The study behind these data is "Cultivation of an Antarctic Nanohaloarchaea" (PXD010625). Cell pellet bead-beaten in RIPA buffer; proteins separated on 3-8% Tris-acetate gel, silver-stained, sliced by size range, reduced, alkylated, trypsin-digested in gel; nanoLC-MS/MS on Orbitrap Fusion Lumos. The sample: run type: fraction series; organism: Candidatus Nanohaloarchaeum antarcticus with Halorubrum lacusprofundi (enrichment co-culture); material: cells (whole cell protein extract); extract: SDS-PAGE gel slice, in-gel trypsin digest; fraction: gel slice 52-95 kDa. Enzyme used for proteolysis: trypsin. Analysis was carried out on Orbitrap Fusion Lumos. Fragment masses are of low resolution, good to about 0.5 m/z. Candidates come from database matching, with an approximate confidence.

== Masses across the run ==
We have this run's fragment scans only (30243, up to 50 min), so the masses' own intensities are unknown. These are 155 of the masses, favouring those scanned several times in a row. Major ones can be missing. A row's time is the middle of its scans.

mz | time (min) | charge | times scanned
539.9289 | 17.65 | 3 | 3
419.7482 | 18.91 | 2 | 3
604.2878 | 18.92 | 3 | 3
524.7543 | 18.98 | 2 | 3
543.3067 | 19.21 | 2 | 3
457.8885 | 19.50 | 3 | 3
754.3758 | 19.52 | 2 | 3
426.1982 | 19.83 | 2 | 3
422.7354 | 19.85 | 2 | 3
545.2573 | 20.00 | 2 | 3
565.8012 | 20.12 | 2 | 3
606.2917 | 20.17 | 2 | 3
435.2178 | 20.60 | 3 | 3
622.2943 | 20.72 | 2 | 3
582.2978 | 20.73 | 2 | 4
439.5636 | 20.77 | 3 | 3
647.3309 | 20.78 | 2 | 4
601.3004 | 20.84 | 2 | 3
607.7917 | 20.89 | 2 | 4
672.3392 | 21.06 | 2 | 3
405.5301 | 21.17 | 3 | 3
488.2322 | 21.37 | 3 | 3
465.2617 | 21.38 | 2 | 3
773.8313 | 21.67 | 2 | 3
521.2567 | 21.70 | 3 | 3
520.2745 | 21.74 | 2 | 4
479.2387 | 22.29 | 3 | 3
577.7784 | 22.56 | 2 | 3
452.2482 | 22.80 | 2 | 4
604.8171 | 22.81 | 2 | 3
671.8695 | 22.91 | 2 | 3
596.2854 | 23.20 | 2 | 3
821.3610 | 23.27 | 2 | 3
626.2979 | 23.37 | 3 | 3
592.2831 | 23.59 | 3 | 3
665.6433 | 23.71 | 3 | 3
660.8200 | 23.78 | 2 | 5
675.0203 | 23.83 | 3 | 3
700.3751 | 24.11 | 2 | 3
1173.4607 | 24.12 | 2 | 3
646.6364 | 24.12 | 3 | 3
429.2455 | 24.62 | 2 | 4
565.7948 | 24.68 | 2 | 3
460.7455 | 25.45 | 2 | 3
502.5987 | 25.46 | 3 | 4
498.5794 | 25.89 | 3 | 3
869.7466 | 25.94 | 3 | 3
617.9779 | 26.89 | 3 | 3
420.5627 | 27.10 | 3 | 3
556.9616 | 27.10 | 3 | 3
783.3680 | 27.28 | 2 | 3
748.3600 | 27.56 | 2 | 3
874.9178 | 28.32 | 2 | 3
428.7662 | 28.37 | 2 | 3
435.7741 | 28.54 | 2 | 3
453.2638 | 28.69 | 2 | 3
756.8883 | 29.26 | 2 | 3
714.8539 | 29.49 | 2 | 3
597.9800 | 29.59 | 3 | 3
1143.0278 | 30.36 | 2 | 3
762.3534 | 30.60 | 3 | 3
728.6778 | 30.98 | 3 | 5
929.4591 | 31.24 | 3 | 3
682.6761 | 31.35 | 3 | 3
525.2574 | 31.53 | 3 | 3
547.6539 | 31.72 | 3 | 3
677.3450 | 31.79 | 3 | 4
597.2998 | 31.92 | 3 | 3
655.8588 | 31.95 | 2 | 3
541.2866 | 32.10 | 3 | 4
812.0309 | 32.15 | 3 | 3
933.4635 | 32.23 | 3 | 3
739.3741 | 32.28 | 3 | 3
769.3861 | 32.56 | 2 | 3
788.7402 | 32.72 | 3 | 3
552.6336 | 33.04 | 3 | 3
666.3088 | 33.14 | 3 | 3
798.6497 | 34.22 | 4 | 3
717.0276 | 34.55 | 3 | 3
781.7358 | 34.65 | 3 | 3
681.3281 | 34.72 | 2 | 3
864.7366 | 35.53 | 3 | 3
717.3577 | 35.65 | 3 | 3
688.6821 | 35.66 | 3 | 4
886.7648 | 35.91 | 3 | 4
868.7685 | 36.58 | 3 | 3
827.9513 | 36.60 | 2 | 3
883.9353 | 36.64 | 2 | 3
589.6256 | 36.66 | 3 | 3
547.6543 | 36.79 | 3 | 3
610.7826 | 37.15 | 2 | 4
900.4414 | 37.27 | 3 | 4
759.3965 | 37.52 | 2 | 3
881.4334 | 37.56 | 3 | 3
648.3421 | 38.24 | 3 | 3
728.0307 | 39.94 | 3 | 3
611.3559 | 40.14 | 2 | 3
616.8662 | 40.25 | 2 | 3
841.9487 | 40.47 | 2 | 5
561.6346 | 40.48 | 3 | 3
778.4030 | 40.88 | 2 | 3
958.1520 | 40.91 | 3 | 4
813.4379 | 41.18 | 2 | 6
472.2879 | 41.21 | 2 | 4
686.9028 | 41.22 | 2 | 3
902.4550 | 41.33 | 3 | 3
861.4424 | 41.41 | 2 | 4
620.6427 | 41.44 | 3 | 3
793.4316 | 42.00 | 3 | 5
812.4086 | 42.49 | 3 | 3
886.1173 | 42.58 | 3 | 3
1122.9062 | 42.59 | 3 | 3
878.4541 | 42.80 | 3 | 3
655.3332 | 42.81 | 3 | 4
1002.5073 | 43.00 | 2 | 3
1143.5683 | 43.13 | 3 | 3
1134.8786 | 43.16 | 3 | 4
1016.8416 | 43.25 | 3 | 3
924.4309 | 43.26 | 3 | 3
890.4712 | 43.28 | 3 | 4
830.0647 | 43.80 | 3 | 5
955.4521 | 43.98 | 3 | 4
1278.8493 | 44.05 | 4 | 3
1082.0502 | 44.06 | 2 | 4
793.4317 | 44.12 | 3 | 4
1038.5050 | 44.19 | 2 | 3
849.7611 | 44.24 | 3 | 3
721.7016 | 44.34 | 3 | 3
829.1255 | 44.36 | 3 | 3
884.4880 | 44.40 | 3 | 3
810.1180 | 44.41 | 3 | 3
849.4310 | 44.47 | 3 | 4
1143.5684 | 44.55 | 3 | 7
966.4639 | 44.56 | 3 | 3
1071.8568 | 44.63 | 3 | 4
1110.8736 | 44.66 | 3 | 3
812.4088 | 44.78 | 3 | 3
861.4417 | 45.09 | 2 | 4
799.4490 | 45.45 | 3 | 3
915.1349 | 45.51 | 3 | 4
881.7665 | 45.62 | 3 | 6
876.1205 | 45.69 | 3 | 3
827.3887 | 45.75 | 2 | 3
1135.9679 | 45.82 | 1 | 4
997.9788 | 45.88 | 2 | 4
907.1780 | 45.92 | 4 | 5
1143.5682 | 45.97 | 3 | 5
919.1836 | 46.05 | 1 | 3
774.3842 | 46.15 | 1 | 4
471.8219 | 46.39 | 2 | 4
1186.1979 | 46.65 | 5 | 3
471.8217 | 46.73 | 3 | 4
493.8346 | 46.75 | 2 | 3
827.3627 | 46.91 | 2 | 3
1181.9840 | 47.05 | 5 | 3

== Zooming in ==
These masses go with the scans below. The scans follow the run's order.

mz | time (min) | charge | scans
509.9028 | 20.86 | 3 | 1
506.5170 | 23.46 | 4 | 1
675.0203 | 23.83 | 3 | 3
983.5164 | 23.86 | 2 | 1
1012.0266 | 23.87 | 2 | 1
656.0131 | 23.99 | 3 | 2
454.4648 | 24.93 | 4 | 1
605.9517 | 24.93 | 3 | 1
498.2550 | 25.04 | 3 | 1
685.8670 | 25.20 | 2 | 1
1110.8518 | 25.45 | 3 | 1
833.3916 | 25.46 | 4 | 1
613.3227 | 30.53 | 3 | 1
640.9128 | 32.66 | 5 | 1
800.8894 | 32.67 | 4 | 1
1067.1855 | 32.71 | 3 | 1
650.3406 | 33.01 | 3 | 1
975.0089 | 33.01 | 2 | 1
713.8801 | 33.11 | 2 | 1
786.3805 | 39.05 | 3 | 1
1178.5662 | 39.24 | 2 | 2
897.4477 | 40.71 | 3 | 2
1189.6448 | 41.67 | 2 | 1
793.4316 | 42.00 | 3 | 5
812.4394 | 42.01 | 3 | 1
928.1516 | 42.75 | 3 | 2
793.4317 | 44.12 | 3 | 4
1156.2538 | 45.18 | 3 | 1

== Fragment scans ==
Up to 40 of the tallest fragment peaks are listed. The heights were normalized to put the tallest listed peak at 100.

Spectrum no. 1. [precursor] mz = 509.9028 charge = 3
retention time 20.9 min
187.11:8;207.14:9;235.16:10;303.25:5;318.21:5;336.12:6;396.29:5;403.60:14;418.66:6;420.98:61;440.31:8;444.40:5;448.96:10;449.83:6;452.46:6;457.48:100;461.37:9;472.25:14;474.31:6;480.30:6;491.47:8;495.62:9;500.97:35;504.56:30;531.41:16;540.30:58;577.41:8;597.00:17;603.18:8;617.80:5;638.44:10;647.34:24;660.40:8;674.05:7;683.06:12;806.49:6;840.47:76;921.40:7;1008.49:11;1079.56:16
Marked peaks: a(2) at 207.14; b(2) at 235.16; y(3) at 303.25; b(3)-H2O at 318.21; b(3) at 336.12; y(8)++ or b(12)-H2O+++ at 403.60; b(9)++ at 418.66; y(4) at 440.31; y(9)++ at 461.37; y(11)-H2O++ at 531.41; y(11)++ at 540.30; y(5) at 577.41; y(12)++ at 597.00; y(13)-H2O++ at 638.44; y(13)++ at 647.34; y(14)-H2O++ at 674.05; y(14)++ at 683.06; y(8) at 806.49; y(9) at 921.40; y(10) at 1008.49; y(11) at 1079.56
Candidates:
  YATIASDGGDHHAGR (prob. 99%)

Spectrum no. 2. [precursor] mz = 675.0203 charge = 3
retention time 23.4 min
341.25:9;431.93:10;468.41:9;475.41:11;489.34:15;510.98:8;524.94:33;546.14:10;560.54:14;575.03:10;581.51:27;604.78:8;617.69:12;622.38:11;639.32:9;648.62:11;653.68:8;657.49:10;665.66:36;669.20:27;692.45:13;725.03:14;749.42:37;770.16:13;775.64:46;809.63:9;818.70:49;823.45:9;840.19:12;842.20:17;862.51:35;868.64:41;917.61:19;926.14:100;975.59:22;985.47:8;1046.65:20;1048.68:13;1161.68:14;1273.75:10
Marked peaks: y(3) at 341.25; y(8)++ at 431.93; b(8)++ at 489.34; b(9)++ at 524.94; y(15)+++ at 546.14; b(10)++ at 581.51; b(5) at 622.38; b(12)-H2O++ at 657.49; p-H2O+++ at 669.20; y(6) at 692.45; y(7) at 749.42; y(14)++ at 770.16; b(14)-H2O++ at 775.64; y(15)-H2O++ at 809.63; y(15)++ at 818.70; b(15)++ at 842.20; y(8) at 862.51; y(9) at 975.59; y(10) at 1046.65; b(9) at 1048.68; b(10) at 1161.68; y(12) at 1273.75
Candidates:
  (cam)-SDKPHQNLAIIGHVDHGK (prob. 50%)
  SD(cam)KPHQNLAIIGHVDHGK (prob. 15%)
  SDK(cam)PHQNLAIIGHVDHGK (prob. 5%)
  none of these (prob. 30%)
The site of the modification is ambiguous.

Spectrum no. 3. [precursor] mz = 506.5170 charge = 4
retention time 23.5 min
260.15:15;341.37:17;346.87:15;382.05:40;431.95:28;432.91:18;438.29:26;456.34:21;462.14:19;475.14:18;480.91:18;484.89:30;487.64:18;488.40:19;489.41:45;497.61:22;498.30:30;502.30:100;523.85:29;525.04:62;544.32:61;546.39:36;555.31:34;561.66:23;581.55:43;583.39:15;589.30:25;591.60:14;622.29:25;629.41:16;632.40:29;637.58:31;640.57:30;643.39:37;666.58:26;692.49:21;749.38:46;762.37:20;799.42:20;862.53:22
Marked peaks: b(2) at 260.15; y(6)++ at 346.87; y(8)++ at 431.95; y(4) at 456.34; y(9)++ at 488.40; b(8)++ at 489.41; p-H2O++++ at 502.30; y(10)++ at 523.85; b(9)++ at 525.04; y(5) at 555.31; b(10)++ at 581.55; b(5) at 622.29; y(12)++ at 637.58; b(12)++ at 666.58; y(6) or y(13)-H2O++ at 692.49; y(7) at 749.38; y(8) at 862.53
Candidates:
  (cam)-SDKPHQNLAIIGHVDHGK (prob. 40%)
  SDKPH(cam)QNLAIIGHVDHGK (prob. 15%)
  SD(cam)KPHQNLAIIGHVDHGK (prob. 15%)
  none of these (prob. 30%)
The site of the modification is ambiguous.

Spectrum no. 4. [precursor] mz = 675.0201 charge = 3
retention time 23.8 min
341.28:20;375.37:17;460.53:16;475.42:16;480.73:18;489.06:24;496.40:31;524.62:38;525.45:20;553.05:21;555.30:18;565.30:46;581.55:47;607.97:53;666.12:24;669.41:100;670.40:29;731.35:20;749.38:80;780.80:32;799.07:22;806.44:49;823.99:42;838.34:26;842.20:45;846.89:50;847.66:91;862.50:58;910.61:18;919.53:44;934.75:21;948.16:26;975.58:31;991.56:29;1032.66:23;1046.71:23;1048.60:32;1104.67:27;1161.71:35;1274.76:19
Marked peaks: y(3) at 341.28; y(7)++ at 375.37; b(9)++ at 524.62; y(5) at 555.30; y(15)+++ at 565.30; b(10)++ at 581.55; p-H2O+++ at 669.41; y(7)-H2O at 731.35; y(7) at 749.38; b(15)++ at 842.20; y(15)++ at 846.89; y(8) at 862.50; b(16)++ at 910.61; y(9) at 975.58; y(10) at 1046.71; b(9) at 1048.60; b(10) at 1161.71; b(11) at 1274.76
Candidates:
  SDKPH(cam)QNLAIIGHVDHGK (prob. 45%)
  (cam)-SDKPHQNLAIIGHVDHGK (prob. 10%)
  SDKPHQNLAIIGH(cam)VDHGK (prob. 10%)
  none of these (prob. 35%)
The site of the modification is ambiguous.

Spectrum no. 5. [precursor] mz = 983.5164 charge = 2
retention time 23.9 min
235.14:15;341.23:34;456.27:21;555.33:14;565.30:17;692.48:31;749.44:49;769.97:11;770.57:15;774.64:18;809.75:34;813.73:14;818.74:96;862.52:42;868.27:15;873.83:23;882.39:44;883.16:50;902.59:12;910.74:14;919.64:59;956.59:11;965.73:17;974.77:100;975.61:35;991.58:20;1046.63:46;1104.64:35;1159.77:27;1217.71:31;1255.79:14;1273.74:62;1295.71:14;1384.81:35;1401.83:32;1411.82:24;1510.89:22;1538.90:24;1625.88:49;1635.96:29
Marked peaks: y(3) at 341.23; y(4) at 456.27; y(5) at 555.33; b(5) at 565.30; y(6) at 692.48; y(7) at 749.44; y(14)++ at 769.97; b(15)++ at 813.73; y(15)++ at 818.74; y(8) at 862.52; y(16)++ or b(16)++ at 882.39; b(8)-H2O at 902.59; b(17)++ at 910.74; p-H2O++ at 974.77; y(9) at 975.61; b(9) at 991.58; y(10) at 1046.63; b(10) at 1104.64; y(11) at 1159.77; b(11) at 1217.71; y(12)-H2O at 1255.79; y(12) at 1273.74; y(13)-NH3 at 1384.81; y(13) at 1401.83; b(13) at 1411.82; b(14) at 1510.89; y(14) at 1538.90; b(15) at 1625.88; y(15) at 1635.96
Candidates:
  SDKPHQNLAIIGHVDHGK (prob. 99%)

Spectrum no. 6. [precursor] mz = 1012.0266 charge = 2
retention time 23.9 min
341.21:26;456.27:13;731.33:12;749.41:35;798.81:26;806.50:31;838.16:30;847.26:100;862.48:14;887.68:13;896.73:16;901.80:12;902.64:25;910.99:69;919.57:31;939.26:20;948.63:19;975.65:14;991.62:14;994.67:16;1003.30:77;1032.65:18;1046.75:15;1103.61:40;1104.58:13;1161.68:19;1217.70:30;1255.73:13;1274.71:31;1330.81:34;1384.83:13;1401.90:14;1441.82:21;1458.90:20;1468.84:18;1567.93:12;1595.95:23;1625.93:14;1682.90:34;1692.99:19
Against scan 5, the neutral mass is about 57.02 Da heavier. The peaks in common include that scan's b(9), b(11), y(3) and y(4). Moved by the same mass, divided by the ion's charge: that scan's b(13) to 1468.84, b(14) to 1567.93, b(15) to 1682.90, b(17)++ to 939.26, y(6) to 749.41.
Marked peaks: y(3) at 341.21; y(4) at 456.27; y(6) at 749.41; y(14)++ at 798.81; y(7) at 806.50; y(15)-H2O++ at 838.16; y(15)++ at 847.26; y(8) at 919.57; b(17)++ at 939.26; b(9) at 991.62; p-H2O++ at 1003.30; y(9) at 1032.65; y(10) at 1103.61; b(11) at 1217.70; b(12) at 1274.71; y(12) at 1330.81; y(13)-NH3 at 1441.82; y(13) at 1458.90; b(13) at 1468.84; b(14) at 1567.93; y(14) at 1595.95; b(15) at 1682.90; y(15) at 1692.99
Candidates:
  SDKPHQNLAIIGH(cam)VDHGK (prob. 65%)
  SDKPHQNLAIIGHVD(cam)HGK (prob. 10%)
  none of these (prob. 25%)
The site of the modification is ambiguous.

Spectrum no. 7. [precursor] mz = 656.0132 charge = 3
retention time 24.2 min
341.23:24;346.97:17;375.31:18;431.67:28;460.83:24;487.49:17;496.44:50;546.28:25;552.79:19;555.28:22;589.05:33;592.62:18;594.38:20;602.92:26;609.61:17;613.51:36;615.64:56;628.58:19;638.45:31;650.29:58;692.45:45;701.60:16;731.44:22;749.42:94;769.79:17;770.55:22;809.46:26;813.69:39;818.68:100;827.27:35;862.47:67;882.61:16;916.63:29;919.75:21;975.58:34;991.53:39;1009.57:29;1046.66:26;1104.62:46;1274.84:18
Same neutral mass as scan 5, in a different charge state and at about the same time. The peaks in common include that scan's y(5), y(6), y(7), y(8), y(9), y(10), y(14)++ and y(15)++.
Marked peaks: y(3) at 341.23; y(6)++ or b(6)++ at 346.97; y(7)++ at 375.31; b(8)++ at 460.83; b(9)-H2O++ at 487.49; b(9)++ at 496.44; y(15)+++ at 546.28; b(10)++ at 552.79; y(5) at 555.28; b(11)++ at 609.61; p-H2O+++ at 650.29; y(6) at 692.45; y(13)++ at 701.60; y(7)-H2O at 731.44; y(7) at 749.42; y(14)++ at 769.79; y(15)-H2O++ at 809.46; b(15)++ at 813.69; y(15)++ at 818.68; y(8) at 862.47; y(16)++ at 882.61; y(9) at 975.58; b(9) at 991.53; y(10) at 1046.66; b(10) at 1104.62; b(12) at 1274.84
Candidates:
  SDKPHQNLAIIGHVDHGK (prob. 99%)

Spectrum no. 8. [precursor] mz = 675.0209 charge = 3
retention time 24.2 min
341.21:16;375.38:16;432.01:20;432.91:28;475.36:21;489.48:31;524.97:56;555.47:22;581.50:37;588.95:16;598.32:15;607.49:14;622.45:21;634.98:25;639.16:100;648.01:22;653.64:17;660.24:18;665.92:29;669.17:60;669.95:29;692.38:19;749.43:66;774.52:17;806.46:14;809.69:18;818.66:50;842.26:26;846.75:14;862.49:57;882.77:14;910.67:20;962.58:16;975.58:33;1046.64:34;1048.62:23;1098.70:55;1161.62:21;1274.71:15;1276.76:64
Against scan 5, the neutral mass is about 57.02 Da heavier. Shared peaks include scan 5's y(3), y(5), y(6), y(7), y(8), y(9), y(10) and y(15)++. Shifted by that mass, divided by the ion's charge: scan 5's b(5) to 622.45, b(9) to 1048.62, b(10) to 1161.62, b(11) to 1274.71, b(15)++ to 842.26.
Marked peaks: y(3) at 341.21; y(7)++ at 375.38; y(8)++ at 432.01; b(7)++ at 432.91; b(8)++ at 489.48; b(9)++ at 524.97; y(5) at 555.47; b(10)++ at 581.50; y(16)+++ at 588.95; b(16)+++ at 607.49; b(5) at 622.45; p-H2O+++ at 669.17; y(6) at 692.38; y(7) at 749.43; y(15)-H2O++ at 809.69; y(15)++ at 818.66; b(15)++ at 842.26; y(8) at 862.49; y(16)++ at 882.77; b(16)++ at 910.67; y(9) at 975.58; y(10) at 1046.64; b(9) at 1048.62; b(10) at 1161.62; b(11) at 1274.71
Candidates:
  (cam)-SDKPHQNLAIIGHVDHGK (prob. 55%)
  SD(cam)KPHQNLAIIGHVDHGK (prob. 15%)
  none of these (prob. 30%)
The site of the modification is ambiguous.

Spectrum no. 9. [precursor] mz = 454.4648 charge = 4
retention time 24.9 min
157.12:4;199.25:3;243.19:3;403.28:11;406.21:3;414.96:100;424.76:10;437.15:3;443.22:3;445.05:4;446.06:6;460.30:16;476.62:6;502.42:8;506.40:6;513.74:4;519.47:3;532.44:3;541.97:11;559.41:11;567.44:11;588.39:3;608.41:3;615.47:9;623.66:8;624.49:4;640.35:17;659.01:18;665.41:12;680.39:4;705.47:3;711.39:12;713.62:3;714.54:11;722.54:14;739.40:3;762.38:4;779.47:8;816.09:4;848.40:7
Marked peaks: y(7)++ at 424.76; y(8)++ at 506.40; y(9)++ at 541.97; b(11)++ at 588.39; y(10)++ at 615.47; y(5) at 640.35; y(11)++ at 659.01; y(6) at 711.39; y(14)++ at 816.09; y(7) at 848.40
Candidates:
  LAGEQSFAYHAPC(cam)HAR (prob. 99%)

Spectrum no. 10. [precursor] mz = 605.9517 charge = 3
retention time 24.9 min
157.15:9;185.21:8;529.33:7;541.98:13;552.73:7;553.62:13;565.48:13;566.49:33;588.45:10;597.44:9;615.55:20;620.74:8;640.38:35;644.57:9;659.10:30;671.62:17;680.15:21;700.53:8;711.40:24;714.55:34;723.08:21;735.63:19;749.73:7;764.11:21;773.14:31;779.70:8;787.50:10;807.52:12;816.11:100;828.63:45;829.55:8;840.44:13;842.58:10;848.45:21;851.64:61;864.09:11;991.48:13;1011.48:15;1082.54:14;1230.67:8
Marked peaks: a(2) or y(1)-H2O at 157.15; b(2) at 185.21; y(9)++ at 541.98; b(10)++ at 552.73; b(11)++ at 588.45; y(10)++ at 615.55; y(5) at 640.38; y(11)++ at 659.10; y(6) at 711.40; y(12)++ at 723.08; y(13)++ at 787.50; y(14)++ at 816.11; y(15)-H2O++ at 842.58; y(7) at 848.45; y(15)++ at 851.64; y(8) at 1011.48; y(9) at 1082.54
Candidates:
  LAGEQSFAYHAPC(cam)HAR as its M+1 isotope (prob. 99%)

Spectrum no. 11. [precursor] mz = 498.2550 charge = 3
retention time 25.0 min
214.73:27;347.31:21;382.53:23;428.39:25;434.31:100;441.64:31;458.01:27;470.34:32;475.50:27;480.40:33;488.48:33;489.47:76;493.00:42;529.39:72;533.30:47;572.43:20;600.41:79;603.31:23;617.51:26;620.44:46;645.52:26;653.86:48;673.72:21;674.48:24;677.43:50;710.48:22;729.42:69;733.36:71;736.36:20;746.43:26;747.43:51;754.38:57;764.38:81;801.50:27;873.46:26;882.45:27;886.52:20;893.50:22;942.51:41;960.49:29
Marked peaks: y(3) at 347.31; b(8)-H2O++ at 428.39; y(4) at 434.31; b(4) at 529.39; y(5) at 533.30; a(5) at 572.43; b(5) at 600.41; y(6)-NH3 at 603.31; y(6) at 620.44; y(7) at 677.43; b(6) at 729.42; y(8)-H2O at 746.43; y(8) at 764.38; b(8) at 873.46; y(9) at 893.50; b(9) at 960.49
Candidates:
  RSWVAESGSVSATR (prob. 99%)

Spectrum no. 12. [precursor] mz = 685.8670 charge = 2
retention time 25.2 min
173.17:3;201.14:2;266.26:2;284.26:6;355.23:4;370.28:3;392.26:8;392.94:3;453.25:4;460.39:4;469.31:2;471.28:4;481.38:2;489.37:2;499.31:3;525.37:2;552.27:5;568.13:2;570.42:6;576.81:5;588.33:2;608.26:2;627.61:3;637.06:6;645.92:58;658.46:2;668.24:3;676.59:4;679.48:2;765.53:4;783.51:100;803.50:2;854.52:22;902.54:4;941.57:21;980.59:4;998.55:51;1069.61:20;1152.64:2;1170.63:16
Marked peaks: a(2) at 173.17; b(2) at 201.14; b(3)-H2O at 284.26; b(4)-H2O at 355.23; y(7)++ at 392.26; y(4) at 460.39; y(9)++ at 471.28; a(6) at 489.37; b(6)-H2O at 499.31; b(7)-H2O at 570.42; b(7) at 588.33; y(7)-H2O at 765.53; y(7) at 783.51; y(8) at 854.52; y(9) at 941.57; y(10)-H2O at 980.59; y(10) at 998.55; y(11) at 1069.61; y(12)-H2O at 1152.64; y(12) at 1170.63
Candidates:
  VTTAGSAPPEATIR (prob. 99%)

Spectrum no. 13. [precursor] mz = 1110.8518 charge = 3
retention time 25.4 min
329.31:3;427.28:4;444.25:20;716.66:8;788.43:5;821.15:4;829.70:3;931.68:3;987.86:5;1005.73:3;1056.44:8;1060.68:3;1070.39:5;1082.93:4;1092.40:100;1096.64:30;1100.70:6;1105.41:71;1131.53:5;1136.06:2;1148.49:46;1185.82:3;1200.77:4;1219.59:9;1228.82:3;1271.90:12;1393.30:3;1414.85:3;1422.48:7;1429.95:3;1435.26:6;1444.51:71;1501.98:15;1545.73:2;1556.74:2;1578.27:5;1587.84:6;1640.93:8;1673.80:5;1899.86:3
Marked peaks: b(4) or y(4) at 444.25; y(14)++ at 716.66; b(8) at 788.43; y(16)++ at 829.70; y(9) at 931.68; y(22)++ at 1056.44; y(10) at 1060.68; y(23)++ at 1092.40; b(12)-NH3 at 1131.53; b(25)++ at 1136.06; b(12) at 1148.49; b(26)++ at 1200.77; b(13) at 1219.59; y(26)++ at 1228.82; y(27)++ at 1271.90; y(14)-NH3 at 1414.85; y(31)++ or b(31)++ at 1444.51; y(32)++ at 1501.98; b(17) at 1545.73; y(34)++ at 1587.84; y(16)-NH3 at 1640.93; b(19) at 1673.80; b(21) at 1899.86
Candidates:
  RGDDGSAESSADAPSAAGAPESAGRETTLATPATR (prob. 90%)

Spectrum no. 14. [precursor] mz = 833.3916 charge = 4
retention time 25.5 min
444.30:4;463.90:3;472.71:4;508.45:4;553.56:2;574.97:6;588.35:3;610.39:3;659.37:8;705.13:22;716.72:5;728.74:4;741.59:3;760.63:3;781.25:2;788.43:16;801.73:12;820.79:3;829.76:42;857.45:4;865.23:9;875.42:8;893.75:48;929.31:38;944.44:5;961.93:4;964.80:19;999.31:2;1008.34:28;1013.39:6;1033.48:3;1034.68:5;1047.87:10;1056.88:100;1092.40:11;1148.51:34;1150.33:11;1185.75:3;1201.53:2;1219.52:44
Same neutral mass as scan 13, in a different charge state and at about the same time. Shared peaks include that scan's b(8), b(12), b(13), y(16)++, y(22)++ and y(23)++.
Marked peaks: b(12)++ at 574.97; b(6) at 588.35; b(13)++ at 610.39; b(7) at 659.37; y(22)+++ at 705.13; b(8) at 788.43; b(18)++ at 801.73; y(16)++ at 829.76; b(9)-H2O at 857.45; y(17)++ at 865.23; b(9) at 875.42; y(18)++ at 893.75; y(19)++ at 929.31; y(20)++ at 964.80; y(21)++ at 1008.34; b(11) at 1033.48; y(22)++ at 1056.88; y(23)++ at 1092.40; b(12) at 1148.51; b(13)-H2O at 1201.53; b(13) at 1219.52
Candidates:
  RGDDGSAESSADAPSAAGAPESAGRETTLATPATR (prob. 99%)

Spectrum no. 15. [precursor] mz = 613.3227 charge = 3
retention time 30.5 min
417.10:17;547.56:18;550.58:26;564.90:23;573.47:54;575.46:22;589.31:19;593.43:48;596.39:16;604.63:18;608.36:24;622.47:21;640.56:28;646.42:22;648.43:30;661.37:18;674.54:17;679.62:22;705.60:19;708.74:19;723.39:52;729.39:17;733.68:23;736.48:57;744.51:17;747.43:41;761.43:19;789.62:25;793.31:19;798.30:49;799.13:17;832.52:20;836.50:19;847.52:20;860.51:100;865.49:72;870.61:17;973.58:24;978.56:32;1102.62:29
Marked peaks: y(5) at 573.47; b(6) at 646.42; y(11)++ at 661.37; b(7)-H2O at 729.39; y(6) at 736.48; b(7) at 747.43; y(7)-H2O at 847.52; b(8) at 860.51; y(7) at 865.49; b(9) at 973.58; y(8) at 978.56; b(10) at 1102.62
Candidates:
  VSSRSETLIEYPELSK (prob. 90%)

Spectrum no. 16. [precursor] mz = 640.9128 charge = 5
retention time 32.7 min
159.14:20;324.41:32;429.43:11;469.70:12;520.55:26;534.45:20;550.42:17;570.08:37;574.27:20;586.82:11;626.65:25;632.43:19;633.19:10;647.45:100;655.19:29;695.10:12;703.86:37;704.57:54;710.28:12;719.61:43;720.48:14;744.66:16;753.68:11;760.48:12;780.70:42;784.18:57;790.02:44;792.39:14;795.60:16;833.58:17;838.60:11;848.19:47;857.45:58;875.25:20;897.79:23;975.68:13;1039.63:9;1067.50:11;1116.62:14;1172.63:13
Marked peaks: imm W at 159.14; y(5)++ at 324.41; b(7)++ at 429.43; b(9)++ at 534.45; y(4) at 550.42; b(10)++ at 570.08; y(9)++ at 586.82; b(11)++ at 626.65; y(5) at 647.45; y(11)++ at 703.86; b(13)++ at 719.61; y(12)++ at 753.68; b(14)++ at 784.18; b(21)+++ at 790.02; y(6) at 833.58; b(15)++ at 848.19; b(7) at 857.45; b(16)++ at 897.79; a(9) at 1039.63; y(9) at 1172.63
Candidates:
  VSDRFDHPIALGEEQVPHSDHWPFVER as its M+1 isotope (prob. 98%)

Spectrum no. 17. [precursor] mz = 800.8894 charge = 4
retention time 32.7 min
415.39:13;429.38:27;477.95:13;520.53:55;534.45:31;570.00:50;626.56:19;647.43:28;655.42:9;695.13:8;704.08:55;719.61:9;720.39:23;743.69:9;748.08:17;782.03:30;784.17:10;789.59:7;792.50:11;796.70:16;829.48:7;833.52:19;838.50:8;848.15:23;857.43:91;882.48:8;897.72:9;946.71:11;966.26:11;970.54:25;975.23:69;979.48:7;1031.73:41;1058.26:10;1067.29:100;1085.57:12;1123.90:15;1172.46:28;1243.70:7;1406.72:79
Marked peaks: b(7)++ at 429.38; b(8)++ at 477.95; b(9)++ at 534.45; b(10)++ at 570.00; b(11)++ at 626.56; y(5) at 647.43; y(11)++ at 704.08; b(13)++ at 719.61; b(6) at 720.39; y(20)+++ at 782.03; b(14)++ at 784.17; a(7) at 829.48; y(6) at 833.52; b(15)++ at 848.15; b(7) at 857.43; b(16)++ at 897.72; y(15)++ at 946.71; b(25)+++ or y(16)-H2O++ at 966.26; y(7) at 970.54; y(16)++ at 975.23; y(17)++ at 1031.73; b(19)++ at 1058.26; y(18)++ at 1067.29; y(8) at 1085.57; y(19)++ at 1123.90; y(9) or y(20)++ at 1172.46; y(11) at 1406.72
Candidates:
  VSDRFDHPIALGEEQVPHSDHWPFVER as its M+1 isotope (prob. 99%)

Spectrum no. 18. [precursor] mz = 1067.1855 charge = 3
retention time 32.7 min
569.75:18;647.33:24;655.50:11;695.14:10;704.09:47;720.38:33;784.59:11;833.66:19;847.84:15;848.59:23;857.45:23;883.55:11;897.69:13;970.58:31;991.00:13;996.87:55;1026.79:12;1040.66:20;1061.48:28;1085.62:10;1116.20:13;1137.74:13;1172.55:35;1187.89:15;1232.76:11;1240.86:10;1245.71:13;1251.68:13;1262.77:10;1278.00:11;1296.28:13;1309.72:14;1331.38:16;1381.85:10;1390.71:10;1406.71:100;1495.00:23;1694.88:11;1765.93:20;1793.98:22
Marked peaks: b(10)++ at 569.75; y(5) at 647.33; y(11)++ at 704.09; b(6) at 720.38; b(15)++ at 847.84; b(7) at 857.45; b(16)++ at 897.69; y(7) at 970.58; p-H2O+++ at 1061.48; y(8) at 1085.62; y(9) at 1172.55; y(21)++ at 1240.86; b(11) at 1251.68; y(10) at 1309.72; y(11) at 1406.71; b(15) at 1694.88; b(16) at 1793.98
Candidates:
  VSDRFDHPIALGEEQVPHSDHWPFVER (prob. 90%)

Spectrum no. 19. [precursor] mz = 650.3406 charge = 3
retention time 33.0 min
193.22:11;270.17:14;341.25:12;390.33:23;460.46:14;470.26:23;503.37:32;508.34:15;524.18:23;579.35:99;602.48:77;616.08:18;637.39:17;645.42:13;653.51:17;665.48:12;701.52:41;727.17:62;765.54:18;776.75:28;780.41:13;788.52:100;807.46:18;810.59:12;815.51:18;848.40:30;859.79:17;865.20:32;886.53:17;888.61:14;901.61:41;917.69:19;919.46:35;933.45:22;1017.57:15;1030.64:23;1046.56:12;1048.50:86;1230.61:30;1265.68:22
Marked peaks: y(3) at 390.33; b(10)++ at 460.46; y(4) at 503.37; b(5) at 508.34; b(6) at 579.35; y(5) at 602.48; b(13)-H2O++ at 616.08; y(12)++ at 637.39; b(14)-H2O++ at 665.48; y(6) at 701.52; b(16)++ at 780.41; y(7) at 788.52; b(9) at 848.40; y(8) at 901.61; b(10) at 919.46; y(9) at 1030.64; b(11) at 1048.50; b(13)-H2O at 1230.61
Candidates:
  HIADAAPGDAELSVVLTNR (prob. 99%)

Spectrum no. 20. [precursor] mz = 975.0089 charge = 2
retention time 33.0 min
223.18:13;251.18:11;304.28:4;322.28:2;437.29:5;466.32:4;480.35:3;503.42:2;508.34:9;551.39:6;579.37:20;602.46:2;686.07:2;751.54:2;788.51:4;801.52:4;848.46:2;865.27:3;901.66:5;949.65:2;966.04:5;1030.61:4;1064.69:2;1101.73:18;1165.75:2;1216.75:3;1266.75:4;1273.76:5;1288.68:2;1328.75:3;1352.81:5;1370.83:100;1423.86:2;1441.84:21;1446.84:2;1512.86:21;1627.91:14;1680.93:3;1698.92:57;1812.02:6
Same neutral mass as scan 19, in a different charge state and at about the same time. Recurring here: that scan's b(5), b(6), b(9), y(4), y(5), y(7) and y(8).
Marked peaks: a(2) at 223.18; b(2) at 251.18; b(3)-H2O at 304.28; b(3) at 322.28; b(4) at 437.29; a(5) at 480.35; y(4) at 503.42; b(5) at 508.34; b(6) at 579.37; y(5) at 602.46; y(13)++ at 686.07; y(7) at 788.51; b(9) at 848.46; y(8) at 901.66; p-H2O++ at 966.04; y(10) at 1101.73; y(11) at 1216.75; y(12) at 1273.76; y(13)-H2O at 1352.81; y(13) at 1370.83; y(14)-H2O at 1423.86; y(14) at 1441.84; b(15) at 1446.84; y(15) at 1512.86; y(16) at 1627.91; y(17)-H2O at 1680.93; y(17) at 1698.92; y(18) at 1812.02
Candidates:
  HIADAAPGDAELSVVLTNR (prob. 99%)

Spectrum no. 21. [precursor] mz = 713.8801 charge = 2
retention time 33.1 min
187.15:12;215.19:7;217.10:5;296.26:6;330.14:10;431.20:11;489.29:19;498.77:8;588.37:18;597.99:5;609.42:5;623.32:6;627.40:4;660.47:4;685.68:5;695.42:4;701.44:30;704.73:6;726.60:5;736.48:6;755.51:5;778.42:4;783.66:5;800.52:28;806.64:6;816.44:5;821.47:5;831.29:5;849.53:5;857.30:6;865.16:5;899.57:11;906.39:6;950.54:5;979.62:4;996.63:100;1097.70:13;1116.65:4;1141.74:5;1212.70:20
Marked peaks: a(2) at 187.15; b(2) at 215.19; b(3) at 330.14; b(4) at 431.20; y(5) at 489.29; y(10)++ at 498.77; y(6) at 588.37; y(12)-H2O++ at 597.99; b(6)-H2O at 609.42; b(6) at 627.40; y(7) at 701.44; y(8) at 800.52; b(8)-H2O at 821.47; y(9) at 899.57; y(10)-NH3 at 979.62; y(10) at 996.63; y(11) at 1097.70; y(12) at 1212.70
Candidates:
  DVDTPVVLVGGAER (prob. 99%)

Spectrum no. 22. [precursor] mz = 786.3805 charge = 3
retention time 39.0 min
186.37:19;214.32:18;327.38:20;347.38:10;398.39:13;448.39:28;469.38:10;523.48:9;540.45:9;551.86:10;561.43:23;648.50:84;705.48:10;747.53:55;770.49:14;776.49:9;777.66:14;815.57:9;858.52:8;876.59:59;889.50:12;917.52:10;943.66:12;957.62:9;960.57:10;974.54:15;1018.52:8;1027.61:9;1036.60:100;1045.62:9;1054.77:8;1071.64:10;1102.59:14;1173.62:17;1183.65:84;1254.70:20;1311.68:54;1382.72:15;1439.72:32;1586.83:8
Marked peaks: b(2) at 214.32; b(3) at 327.38; y(3) at 347.38; b(4) at 398.39; y(4) at 448.39; b(5) at 469.38; b(11)++ at 523.48; b(6) at 540.45; b(12)++ at 551.86; y(5) at 561.43; y(6) at 648.50; y(7) at 747.53; b(8) at 770.49; y(8)-H2O at 858.52; y(8) at 876.59; a(9) or b(18)-H2O++ at 889.50; b(9) at 917.52; b(10) at 974.54; y(9)-H2O at 1018.52; b(11)-H2O at 1027.61; y(9) at 1036.60; b(11) at 1045.62; b(12) at 1102.59; b(13) at 1173.62; y(10) at 1183.65; y(11) at 1254.70; y(12) at 1311.68; y(13) at 1382.72; y(14) at 1439.72; y(15) at 1586.83
Candidates:
  NVLAAADDFGAGAFC(cam)EVSLTTAR as its M+1 isotope (prob. 99%)

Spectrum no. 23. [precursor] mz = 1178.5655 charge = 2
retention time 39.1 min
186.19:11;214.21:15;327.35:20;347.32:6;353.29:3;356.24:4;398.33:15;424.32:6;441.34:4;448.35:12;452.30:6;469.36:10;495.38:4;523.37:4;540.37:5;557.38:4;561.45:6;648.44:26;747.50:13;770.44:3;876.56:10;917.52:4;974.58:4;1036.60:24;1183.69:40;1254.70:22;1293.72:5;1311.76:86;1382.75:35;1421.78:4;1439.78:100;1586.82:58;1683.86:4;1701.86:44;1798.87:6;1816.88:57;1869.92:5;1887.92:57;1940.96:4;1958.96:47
Marked peaks: a(2) at 186.19; b(2) at 214.21; b(3) at 327.35; y(3) at 347.32; b(4) at 398.33; a(5) at 441.34; y(4) at 448.35; b(5)-NH3 at 452.30; b(5) at 469.36; b(6)-NH3 at 523.37; b(6) at 540.37; y(5) at 561.45; y(6) at 648.44; y(7) at 747.50; b(8) at 770.44; y(8) at 876.56; b(9) at 917.52; b(10) at 974.58; y(9) at 1036.60; y(10) at 1183.69; y(11) at 1254.70; y(12)-H2O at 1293.72; y(12) at 1311.76; y(13) at 1382.75; y(14)-H2O at 1421.78; y(14) at 1439.78; y(15) at 1586.82; y(16)-H2O at 1683.86; y(16) at 1701.86; y(17)-H2O at 1798.87; y(17) at 1816.88; y(18)-H2O at 1869.92; y(18) at 1887.92; y(19)-H2O at 1940.96; y(19) at 1958.96
Candidates:
  NVLAAADDFGAGAFC(cam)EVSLTTAR (prob. 99%)

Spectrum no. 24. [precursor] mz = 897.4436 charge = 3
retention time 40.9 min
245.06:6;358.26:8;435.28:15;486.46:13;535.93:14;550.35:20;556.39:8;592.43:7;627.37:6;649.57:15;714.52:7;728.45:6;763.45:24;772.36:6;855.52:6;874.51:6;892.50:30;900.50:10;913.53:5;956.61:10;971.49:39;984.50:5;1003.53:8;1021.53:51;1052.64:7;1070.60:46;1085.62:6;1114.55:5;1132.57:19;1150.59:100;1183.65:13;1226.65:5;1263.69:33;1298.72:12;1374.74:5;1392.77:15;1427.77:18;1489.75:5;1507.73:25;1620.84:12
Marked peaks: y(3) at 435.28; b(10)++ at 486.46; b(11)++ at 535.93; y(4) at 550.35; b(12)++ at 592.43; y(5) or b(13)++ at 649.57; b(14)++ at 714.52; y(6) at 763.45; b(8) at 772.36; y(7)-H2O at 874.51; y(7) at 892.50; b(9) at 900.50; b(10) at 971.49; y(8)-H2O at 1003.53; y(8) at 1021.53; b(11)-H2O at 1052.64; b(11) at 1070.60; y(9)-H2O at 1132.57; y(9) at 1150.59; b(12) at 1183.65; y(10) at 1263.69; b(13) at 1298.72; y(11)-H2O at 1374.74; y(11) at 1392.77; b(14) at 1427.77; y(12)-H2O at 1489.75; y(12) at 1507.73; y(13) at 1620.84
Candidates:
  DGGLTAKEQAVLDEIEEENVDFLR (prob. 99%)

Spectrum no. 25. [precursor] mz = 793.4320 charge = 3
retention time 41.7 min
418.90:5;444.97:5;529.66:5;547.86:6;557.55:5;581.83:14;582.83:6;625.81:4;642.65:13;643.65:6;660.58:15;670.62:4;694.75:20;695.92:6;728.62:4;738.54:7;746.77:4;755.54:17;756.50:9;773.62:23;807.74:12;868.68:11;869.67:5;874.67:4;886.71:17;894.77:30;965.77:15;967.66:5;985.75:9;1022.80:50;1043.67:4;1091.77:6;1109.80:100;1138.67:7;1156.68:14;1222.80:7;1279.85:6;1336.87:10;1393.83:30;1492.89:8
Marked peaks: b(6)-H2O at 642.65; b(6)-H2O isotope at 643.65; y(6) at 694.75; y(6) isotope at 695.92; b(7)-H2O at 755.54; b(7)-H2O isotope at 756.50; b(7) at 773.62; y(7) at 807.74; b(8)-H2O at 868.68; b(8) at 886.71; y(8) at 894.77; y(9) at 965.77; b(9)-H2O at 967.66; b(9) at 985.75; y(10) at 1022.80; y(11)-H2O at 1091.77; y(11) at 1109.80; b(12)-H2O at 1138.67; b(12) at 1156.68; y(12) at 1222.80; y(13) at 1279.85; y(14) at 1336.87; y(15) at 1393.83; y(16) at 1492.89
Candidates:
  SENTDLIIVGGGISGASLLYTVAK (prob. 99%)

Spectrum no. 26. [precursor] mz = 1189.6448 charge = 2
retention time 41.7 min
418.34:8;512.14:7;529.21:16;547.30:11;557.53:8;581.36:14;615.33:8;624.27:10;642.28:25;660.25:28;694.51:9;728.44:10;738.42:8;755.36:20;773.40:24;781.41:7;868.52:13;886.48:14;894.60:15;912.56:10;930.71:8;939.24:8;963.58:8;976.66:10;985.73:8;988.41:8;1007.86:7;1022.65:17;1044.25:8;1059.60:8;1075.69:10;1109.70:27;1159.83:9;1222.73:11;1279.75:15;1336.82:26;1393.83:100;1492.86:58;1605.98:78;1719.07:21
The same neutral mass as scan 25, at another charge and at about the same time. Shared peaks include that scan's y(8), y(10), y(11), y(12), y(13), y(14), y(15) and y(16).
Marked peaks: y(4) at 418.34; b(5)-H2O at 529.21; b(5) at 547.30; y(5) at 581.36; b(6)-H2O at 642.28; b(6) at 660.25; y(6) at 694.51; b(7)-H2O at 755.36; b(7) at 773.40; b(8)-H2O at 868.52; b(8) at 886.48; y(8) at 894.60; b(9) at 985.73; y(10) at 1022.65; y(11) at 1109.70; y(12) at 1222.73; y(13) at 1279.75; y(14) at 1336.82; y(15) at 1393.83; y(16) at 1492.86; y(17) at 1605.98; y(18) at 1719.07
Candidates:
  SENTDLIIVGGGISGASLLYTVAK (prob. 99%)

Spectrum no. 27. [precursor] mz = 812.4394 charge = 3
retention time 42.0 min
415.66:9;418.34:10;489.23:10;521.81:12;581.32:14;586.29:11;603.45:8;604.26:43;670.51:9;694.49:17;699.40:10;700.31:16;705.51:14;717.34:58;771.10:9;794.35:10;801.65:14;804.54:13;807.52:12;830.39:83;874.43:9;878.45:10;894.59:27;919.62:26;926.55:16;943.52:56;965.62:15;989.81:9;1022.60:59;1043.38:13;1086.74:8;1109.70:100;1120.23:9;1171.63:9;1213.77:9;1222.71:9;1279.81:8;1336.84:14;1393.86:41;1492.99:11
Compared with scan 26, the neutral mass is about 57.02 Da heavier. Recurring here: that scan's y(8), y(10), y(11), y(12), y(13), y(14), y(15) and y(16). Moved by the same mass: scan 26's b(5) to 604.26, b(6) to 717.34, b(7) to 830.39, b(8) to 943.52.
Marked peaks: y(4) at 418.34; b(4) at 489.23; b(9)++ at 521.81; y(5) at 581.32; b(5)-H2O at 586.29; b(5) at 604.26; y(6) at 694.49; b(6)-H2O at 699.40; b(6)-NH3 at 700.31; b(6) at 717.34; y(7) at 807.52; b(7) at 830.39; y(8) at 894.59; b(8)-NH3 at 926.55; b(8) at 943.52; y(9) at 965.62; y(10) at 1022.60; y(11) at 1109.70; b(12) at 1213.77; y(12) at 1222.71; y(13) at 1279.81; y(14) at 1336.84; y(15) at 1393.86; y(16) at 1492.99
Candidates:
  (cam)-SENTDLIIVGGGISGASLLYTVAK (prob. 60%)
  SE(cam)NTDLIIVGGGISGASLLYTVAK (prob. 5%)
  none of these (prob. 35%)
The site of the modification is ambiguous.

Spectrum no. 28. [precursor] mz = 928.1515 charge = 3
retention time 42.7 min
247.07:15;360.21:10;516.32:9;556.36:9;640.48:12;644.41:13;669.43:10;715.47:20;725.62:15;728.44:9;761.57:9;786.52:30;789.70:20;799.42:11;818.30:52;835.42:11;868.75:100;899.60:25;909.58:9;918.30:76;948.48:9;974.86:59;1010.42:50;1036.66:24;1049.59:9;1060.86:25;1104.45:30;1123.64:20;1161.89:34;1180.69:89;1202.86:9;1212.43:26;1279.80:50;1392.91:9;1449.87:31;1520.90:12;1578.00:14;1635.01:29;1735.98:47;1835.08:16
Marked peaks: b(2) at 247.07; b(3) at 360.21; y(4) at 516.32; y(12)++ at 640.48; y(5) at 644.41; y(6) at 715.47; y(14)++ at 725.62; y(7) at 786.52; y(16)++ at 789.70; y(17)++ at 818.30; b(8) at 835.42; y(18)++ at 868.75; y(8) at 899.60; y(19)++ at 918.30; b(9) at 948.48; y(20)++ at 974.86; y(21)++ at 1010.42; y(9) at 1036.66; y(22)++ at 1060.86; y(23)++ at 1104.45; y(10) at 1123.64; y(24)++ at 1161.89; y(11) at 1180.69; y(25)++ at 1212.43; y(12) at 1279.80; y(13) at 1392.91; y(14) at 1449.87; y(15) at 1520.90; y(16) at 1578.00; y(17) at 1635.01; y(18) at 1735.98; y(19) at 1835.08
Candidates:
  MDLTDSTALVTGGAGLVGSHLAAQLLDR (prob. 99%)

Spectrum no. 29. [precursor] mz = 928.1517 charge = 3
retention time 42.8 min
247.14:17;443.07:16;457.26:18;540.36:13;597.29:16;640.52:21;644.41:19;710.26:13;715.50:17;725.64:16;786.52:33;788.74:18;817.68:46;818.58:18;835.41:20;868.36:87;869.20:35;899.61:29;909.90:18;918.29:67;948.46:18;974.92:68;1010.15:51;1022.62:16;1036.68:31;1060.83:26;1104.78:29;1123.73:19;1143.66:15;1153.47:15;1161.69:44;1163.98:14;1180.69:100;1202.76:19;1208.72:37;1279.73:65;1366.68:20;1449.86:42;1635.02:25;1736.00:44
Same precursor as scan 28 and at about the same time. The peaks in common include scan 28's y(17), y(18), y(18)++, y(19)++, y(20)++, y(21)++, y(22)++ and y(24)++.
Marked peaks: b(2) at 247.14; y(12)++ at 640.52; y(5) at 644.41; y(6) at 715.50; y(14)++ at 725.64; y(7) at 786.52; y(17)++ at 817.68; b(8) at 835.41; y(18)++ at 868.36; y(8) at 899.61; y(19)++ at 918.29; b(9) at 948.46; y(20)++ at 974.92; y(21)++ at 1010.15; y(9) at 1036.68; y(22)++ at 1060.83; y(10) at 1123.73; y(24)++ at 1161.69; y(11) at 1180.69; y(12) at 1279.73; y(14) at 1449.86; y(17) at 1635.02; y(18) at 1736.00
Candidates:
  MDLTDSTALVTGGAGLVGSHLAAQLLDR (prob. 99%)

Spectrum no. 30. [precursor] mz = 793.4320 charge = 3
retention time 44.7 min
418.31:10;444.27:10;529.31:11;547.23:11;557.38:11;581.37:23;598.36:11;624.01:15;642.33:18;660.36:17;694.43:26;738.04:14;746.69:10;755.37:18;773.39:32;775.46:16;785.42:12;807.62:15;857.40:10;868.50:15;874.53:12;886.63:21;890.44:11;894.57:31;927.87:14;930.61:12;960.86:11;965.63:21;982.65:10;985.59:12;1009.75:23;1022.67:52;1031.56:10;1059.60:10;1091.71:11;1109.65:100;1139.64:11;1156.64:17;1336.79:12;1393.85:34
Same precursor as scan 25, but 3 min later. Recurring here: scan 25's y(6), y(7), y(8), y(9), y(10), y(11), y(14) and y(15).
Marked peaks: y(4) at 418.31; b(5)-H2O at 529.31; b(5) at 547.23; y(5) at 581.37; b(6)-H2O at 642.33; b(6) at 660.36; y(6) at 694.43; y(16)-H2O++ at 738.04; b(7)-H2O at 755.37; b(7) at 773.39; y(7) at 807.62; b(8)-H2O at 868.50; b(8) at 886.63; y(8) at 894.57; y(9) at 965.63; b(9) at 985.59; y(10) at 1022.67; b(21)++ at 1031.56; y(11)-H2O at 1091.71; y(11) at 1109.65; b(12)-NH3 at 1139.64; b(12) at 1156.64; y(14) at 1336.79; y(15) at 1393.85
Candidates:
  SENTDLIIVGGGISGASLLYTVAK (prob. 99%)

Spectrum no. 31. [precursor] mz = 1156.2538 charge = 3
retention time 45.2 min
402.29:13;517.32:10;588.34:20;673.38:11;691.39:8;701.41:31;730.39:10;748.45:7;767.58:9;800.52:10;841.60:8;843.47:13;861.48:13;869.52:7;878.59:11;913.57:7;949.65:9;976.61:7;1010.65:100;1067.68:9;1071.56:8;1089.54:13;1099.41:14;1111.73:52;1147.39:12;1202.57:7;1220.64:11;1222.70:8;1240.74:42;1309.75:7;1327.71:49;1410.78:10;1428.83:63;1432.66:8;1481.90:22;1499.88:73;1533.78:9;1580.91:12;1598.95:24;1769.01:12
Marked peaks: y(3) at 402.29; y(4) at 517.32; y(5) at 588.34; b(8)-H2O at 673.38; b(8) at 691.39; y(6) at 701.41; b(9)-H2O at 730.39; b(9) at 748.45; y(7) at 800.52; b(10)-H2O at 843.47; b(10) at 861.48; b(18)-H2O++ at 869.52; b(18)++ at 878.59; y(8) at 913.57; y(18)-H2O++ at 949.65; b(11) at 976.61; y(9) at 1010.65; b(12)-H2O at 1071.56; b(12) at 1089.54; y(10) at 1111.73; b(13)-H2O at 1202.57; b(13) at 1220.64; y(11)-H2O at 1222.70; y(11) at 1240.74; y(12)-H2O at 1309.75; y(12) at 1327.71; y(13)-H2O at 1410.78; y(13) at 1428.83; b(15)-H2O at 1432.66; y(14)-H2O at 1481.90; y(14) at 1499.88; y(15)-H2O at 1580.91; y(15) at 1598.95; y(17) at 1769.01
Candidates:
  AMTATSGAGIDLMTETFGLVATSETPLVIADVQR (prob. 99%)

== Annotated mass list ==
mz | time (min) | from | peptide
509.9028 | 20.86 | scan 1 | YATIASDGGDHHAGR
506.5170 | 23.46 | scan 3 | (cam)-SDKPHQNLAIIGHVDHGK (only a guess)
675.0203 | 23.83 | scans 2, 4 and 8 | (cam)-SDKPHQNLAIIGHVDHGK (uncertain)
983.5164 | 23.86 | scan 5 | SDKPHQNLAIIGHVDHGK
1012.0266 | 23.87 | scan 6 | SDKPHQNLAIIGH(cam)VDHGK (uncertain)
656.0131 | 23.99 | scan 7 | SDKPHQNLAIIGHVDHGK
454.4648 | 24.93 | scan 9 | LAGEQSFAYHAPC(cam)HAR
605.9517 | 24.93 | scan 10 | LAGEQSFAYHAPC(cam)HAR as its M+1 isotope
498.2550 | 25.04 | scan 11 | RSWVAESGSVSATR
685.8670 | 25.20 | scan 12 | VTTAGSAPPEATIR
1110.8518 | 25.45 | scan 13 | RGDDGSAESSADAPSAAGAPESAGRETTLATPATR
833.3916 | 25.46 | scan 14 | RGDDGSAESSADAPSAAGAPESAGRETTLATPATR
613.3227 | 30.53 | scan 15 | VSSRSETLIEYPELSK
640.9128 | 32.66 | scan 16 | VSDRFDHPIALGEEQVPHSDHWPFVER as its M+1 isotope
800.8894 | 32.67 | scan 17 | VSDRFDHPIALGEEQVPHSDHWPFVER as its M+1 isotope
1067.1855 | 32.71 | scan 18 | VSDRFDHPIALGEEQVPHSDHWPFVER
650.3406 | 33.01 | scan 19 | HIADAAPGDAELSVVLTNR
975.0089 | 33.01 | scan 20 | HIADAAPGDAELSVVLTNR
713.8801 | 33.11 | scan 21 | DVDTPVVLVGGAER
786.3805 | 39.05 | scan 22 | NVLAAADDFGAGAFC(cam)EVSLTTAR as its M+1 isotope
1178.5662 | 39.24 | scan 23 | NVLAAADDFGAGAFC(cam)EVSLTTAR
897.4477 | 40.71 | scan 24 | DGGLTAKEQAVLDEIEEENVDFLR
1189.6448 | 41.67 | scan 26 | SENTDLIIVGGGISGASLLYTVAK
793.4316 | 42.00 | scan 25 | SENTDLIIVGGGISGASLLYTVAK
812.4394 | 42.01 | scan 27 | (cam)-SENTDLIIVGGGISGASLLYTVAK (uncertain)
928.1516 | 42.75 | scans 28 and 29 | MDLTDSTALVTGGAGLVGSHLAAQLLDR
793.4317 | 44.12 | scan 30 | SENTDLIIVGGGISGASLLYTVAK
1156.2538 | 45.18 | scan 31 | AMTATSGAGIDLMTETFGLVATSETPLVIADVQR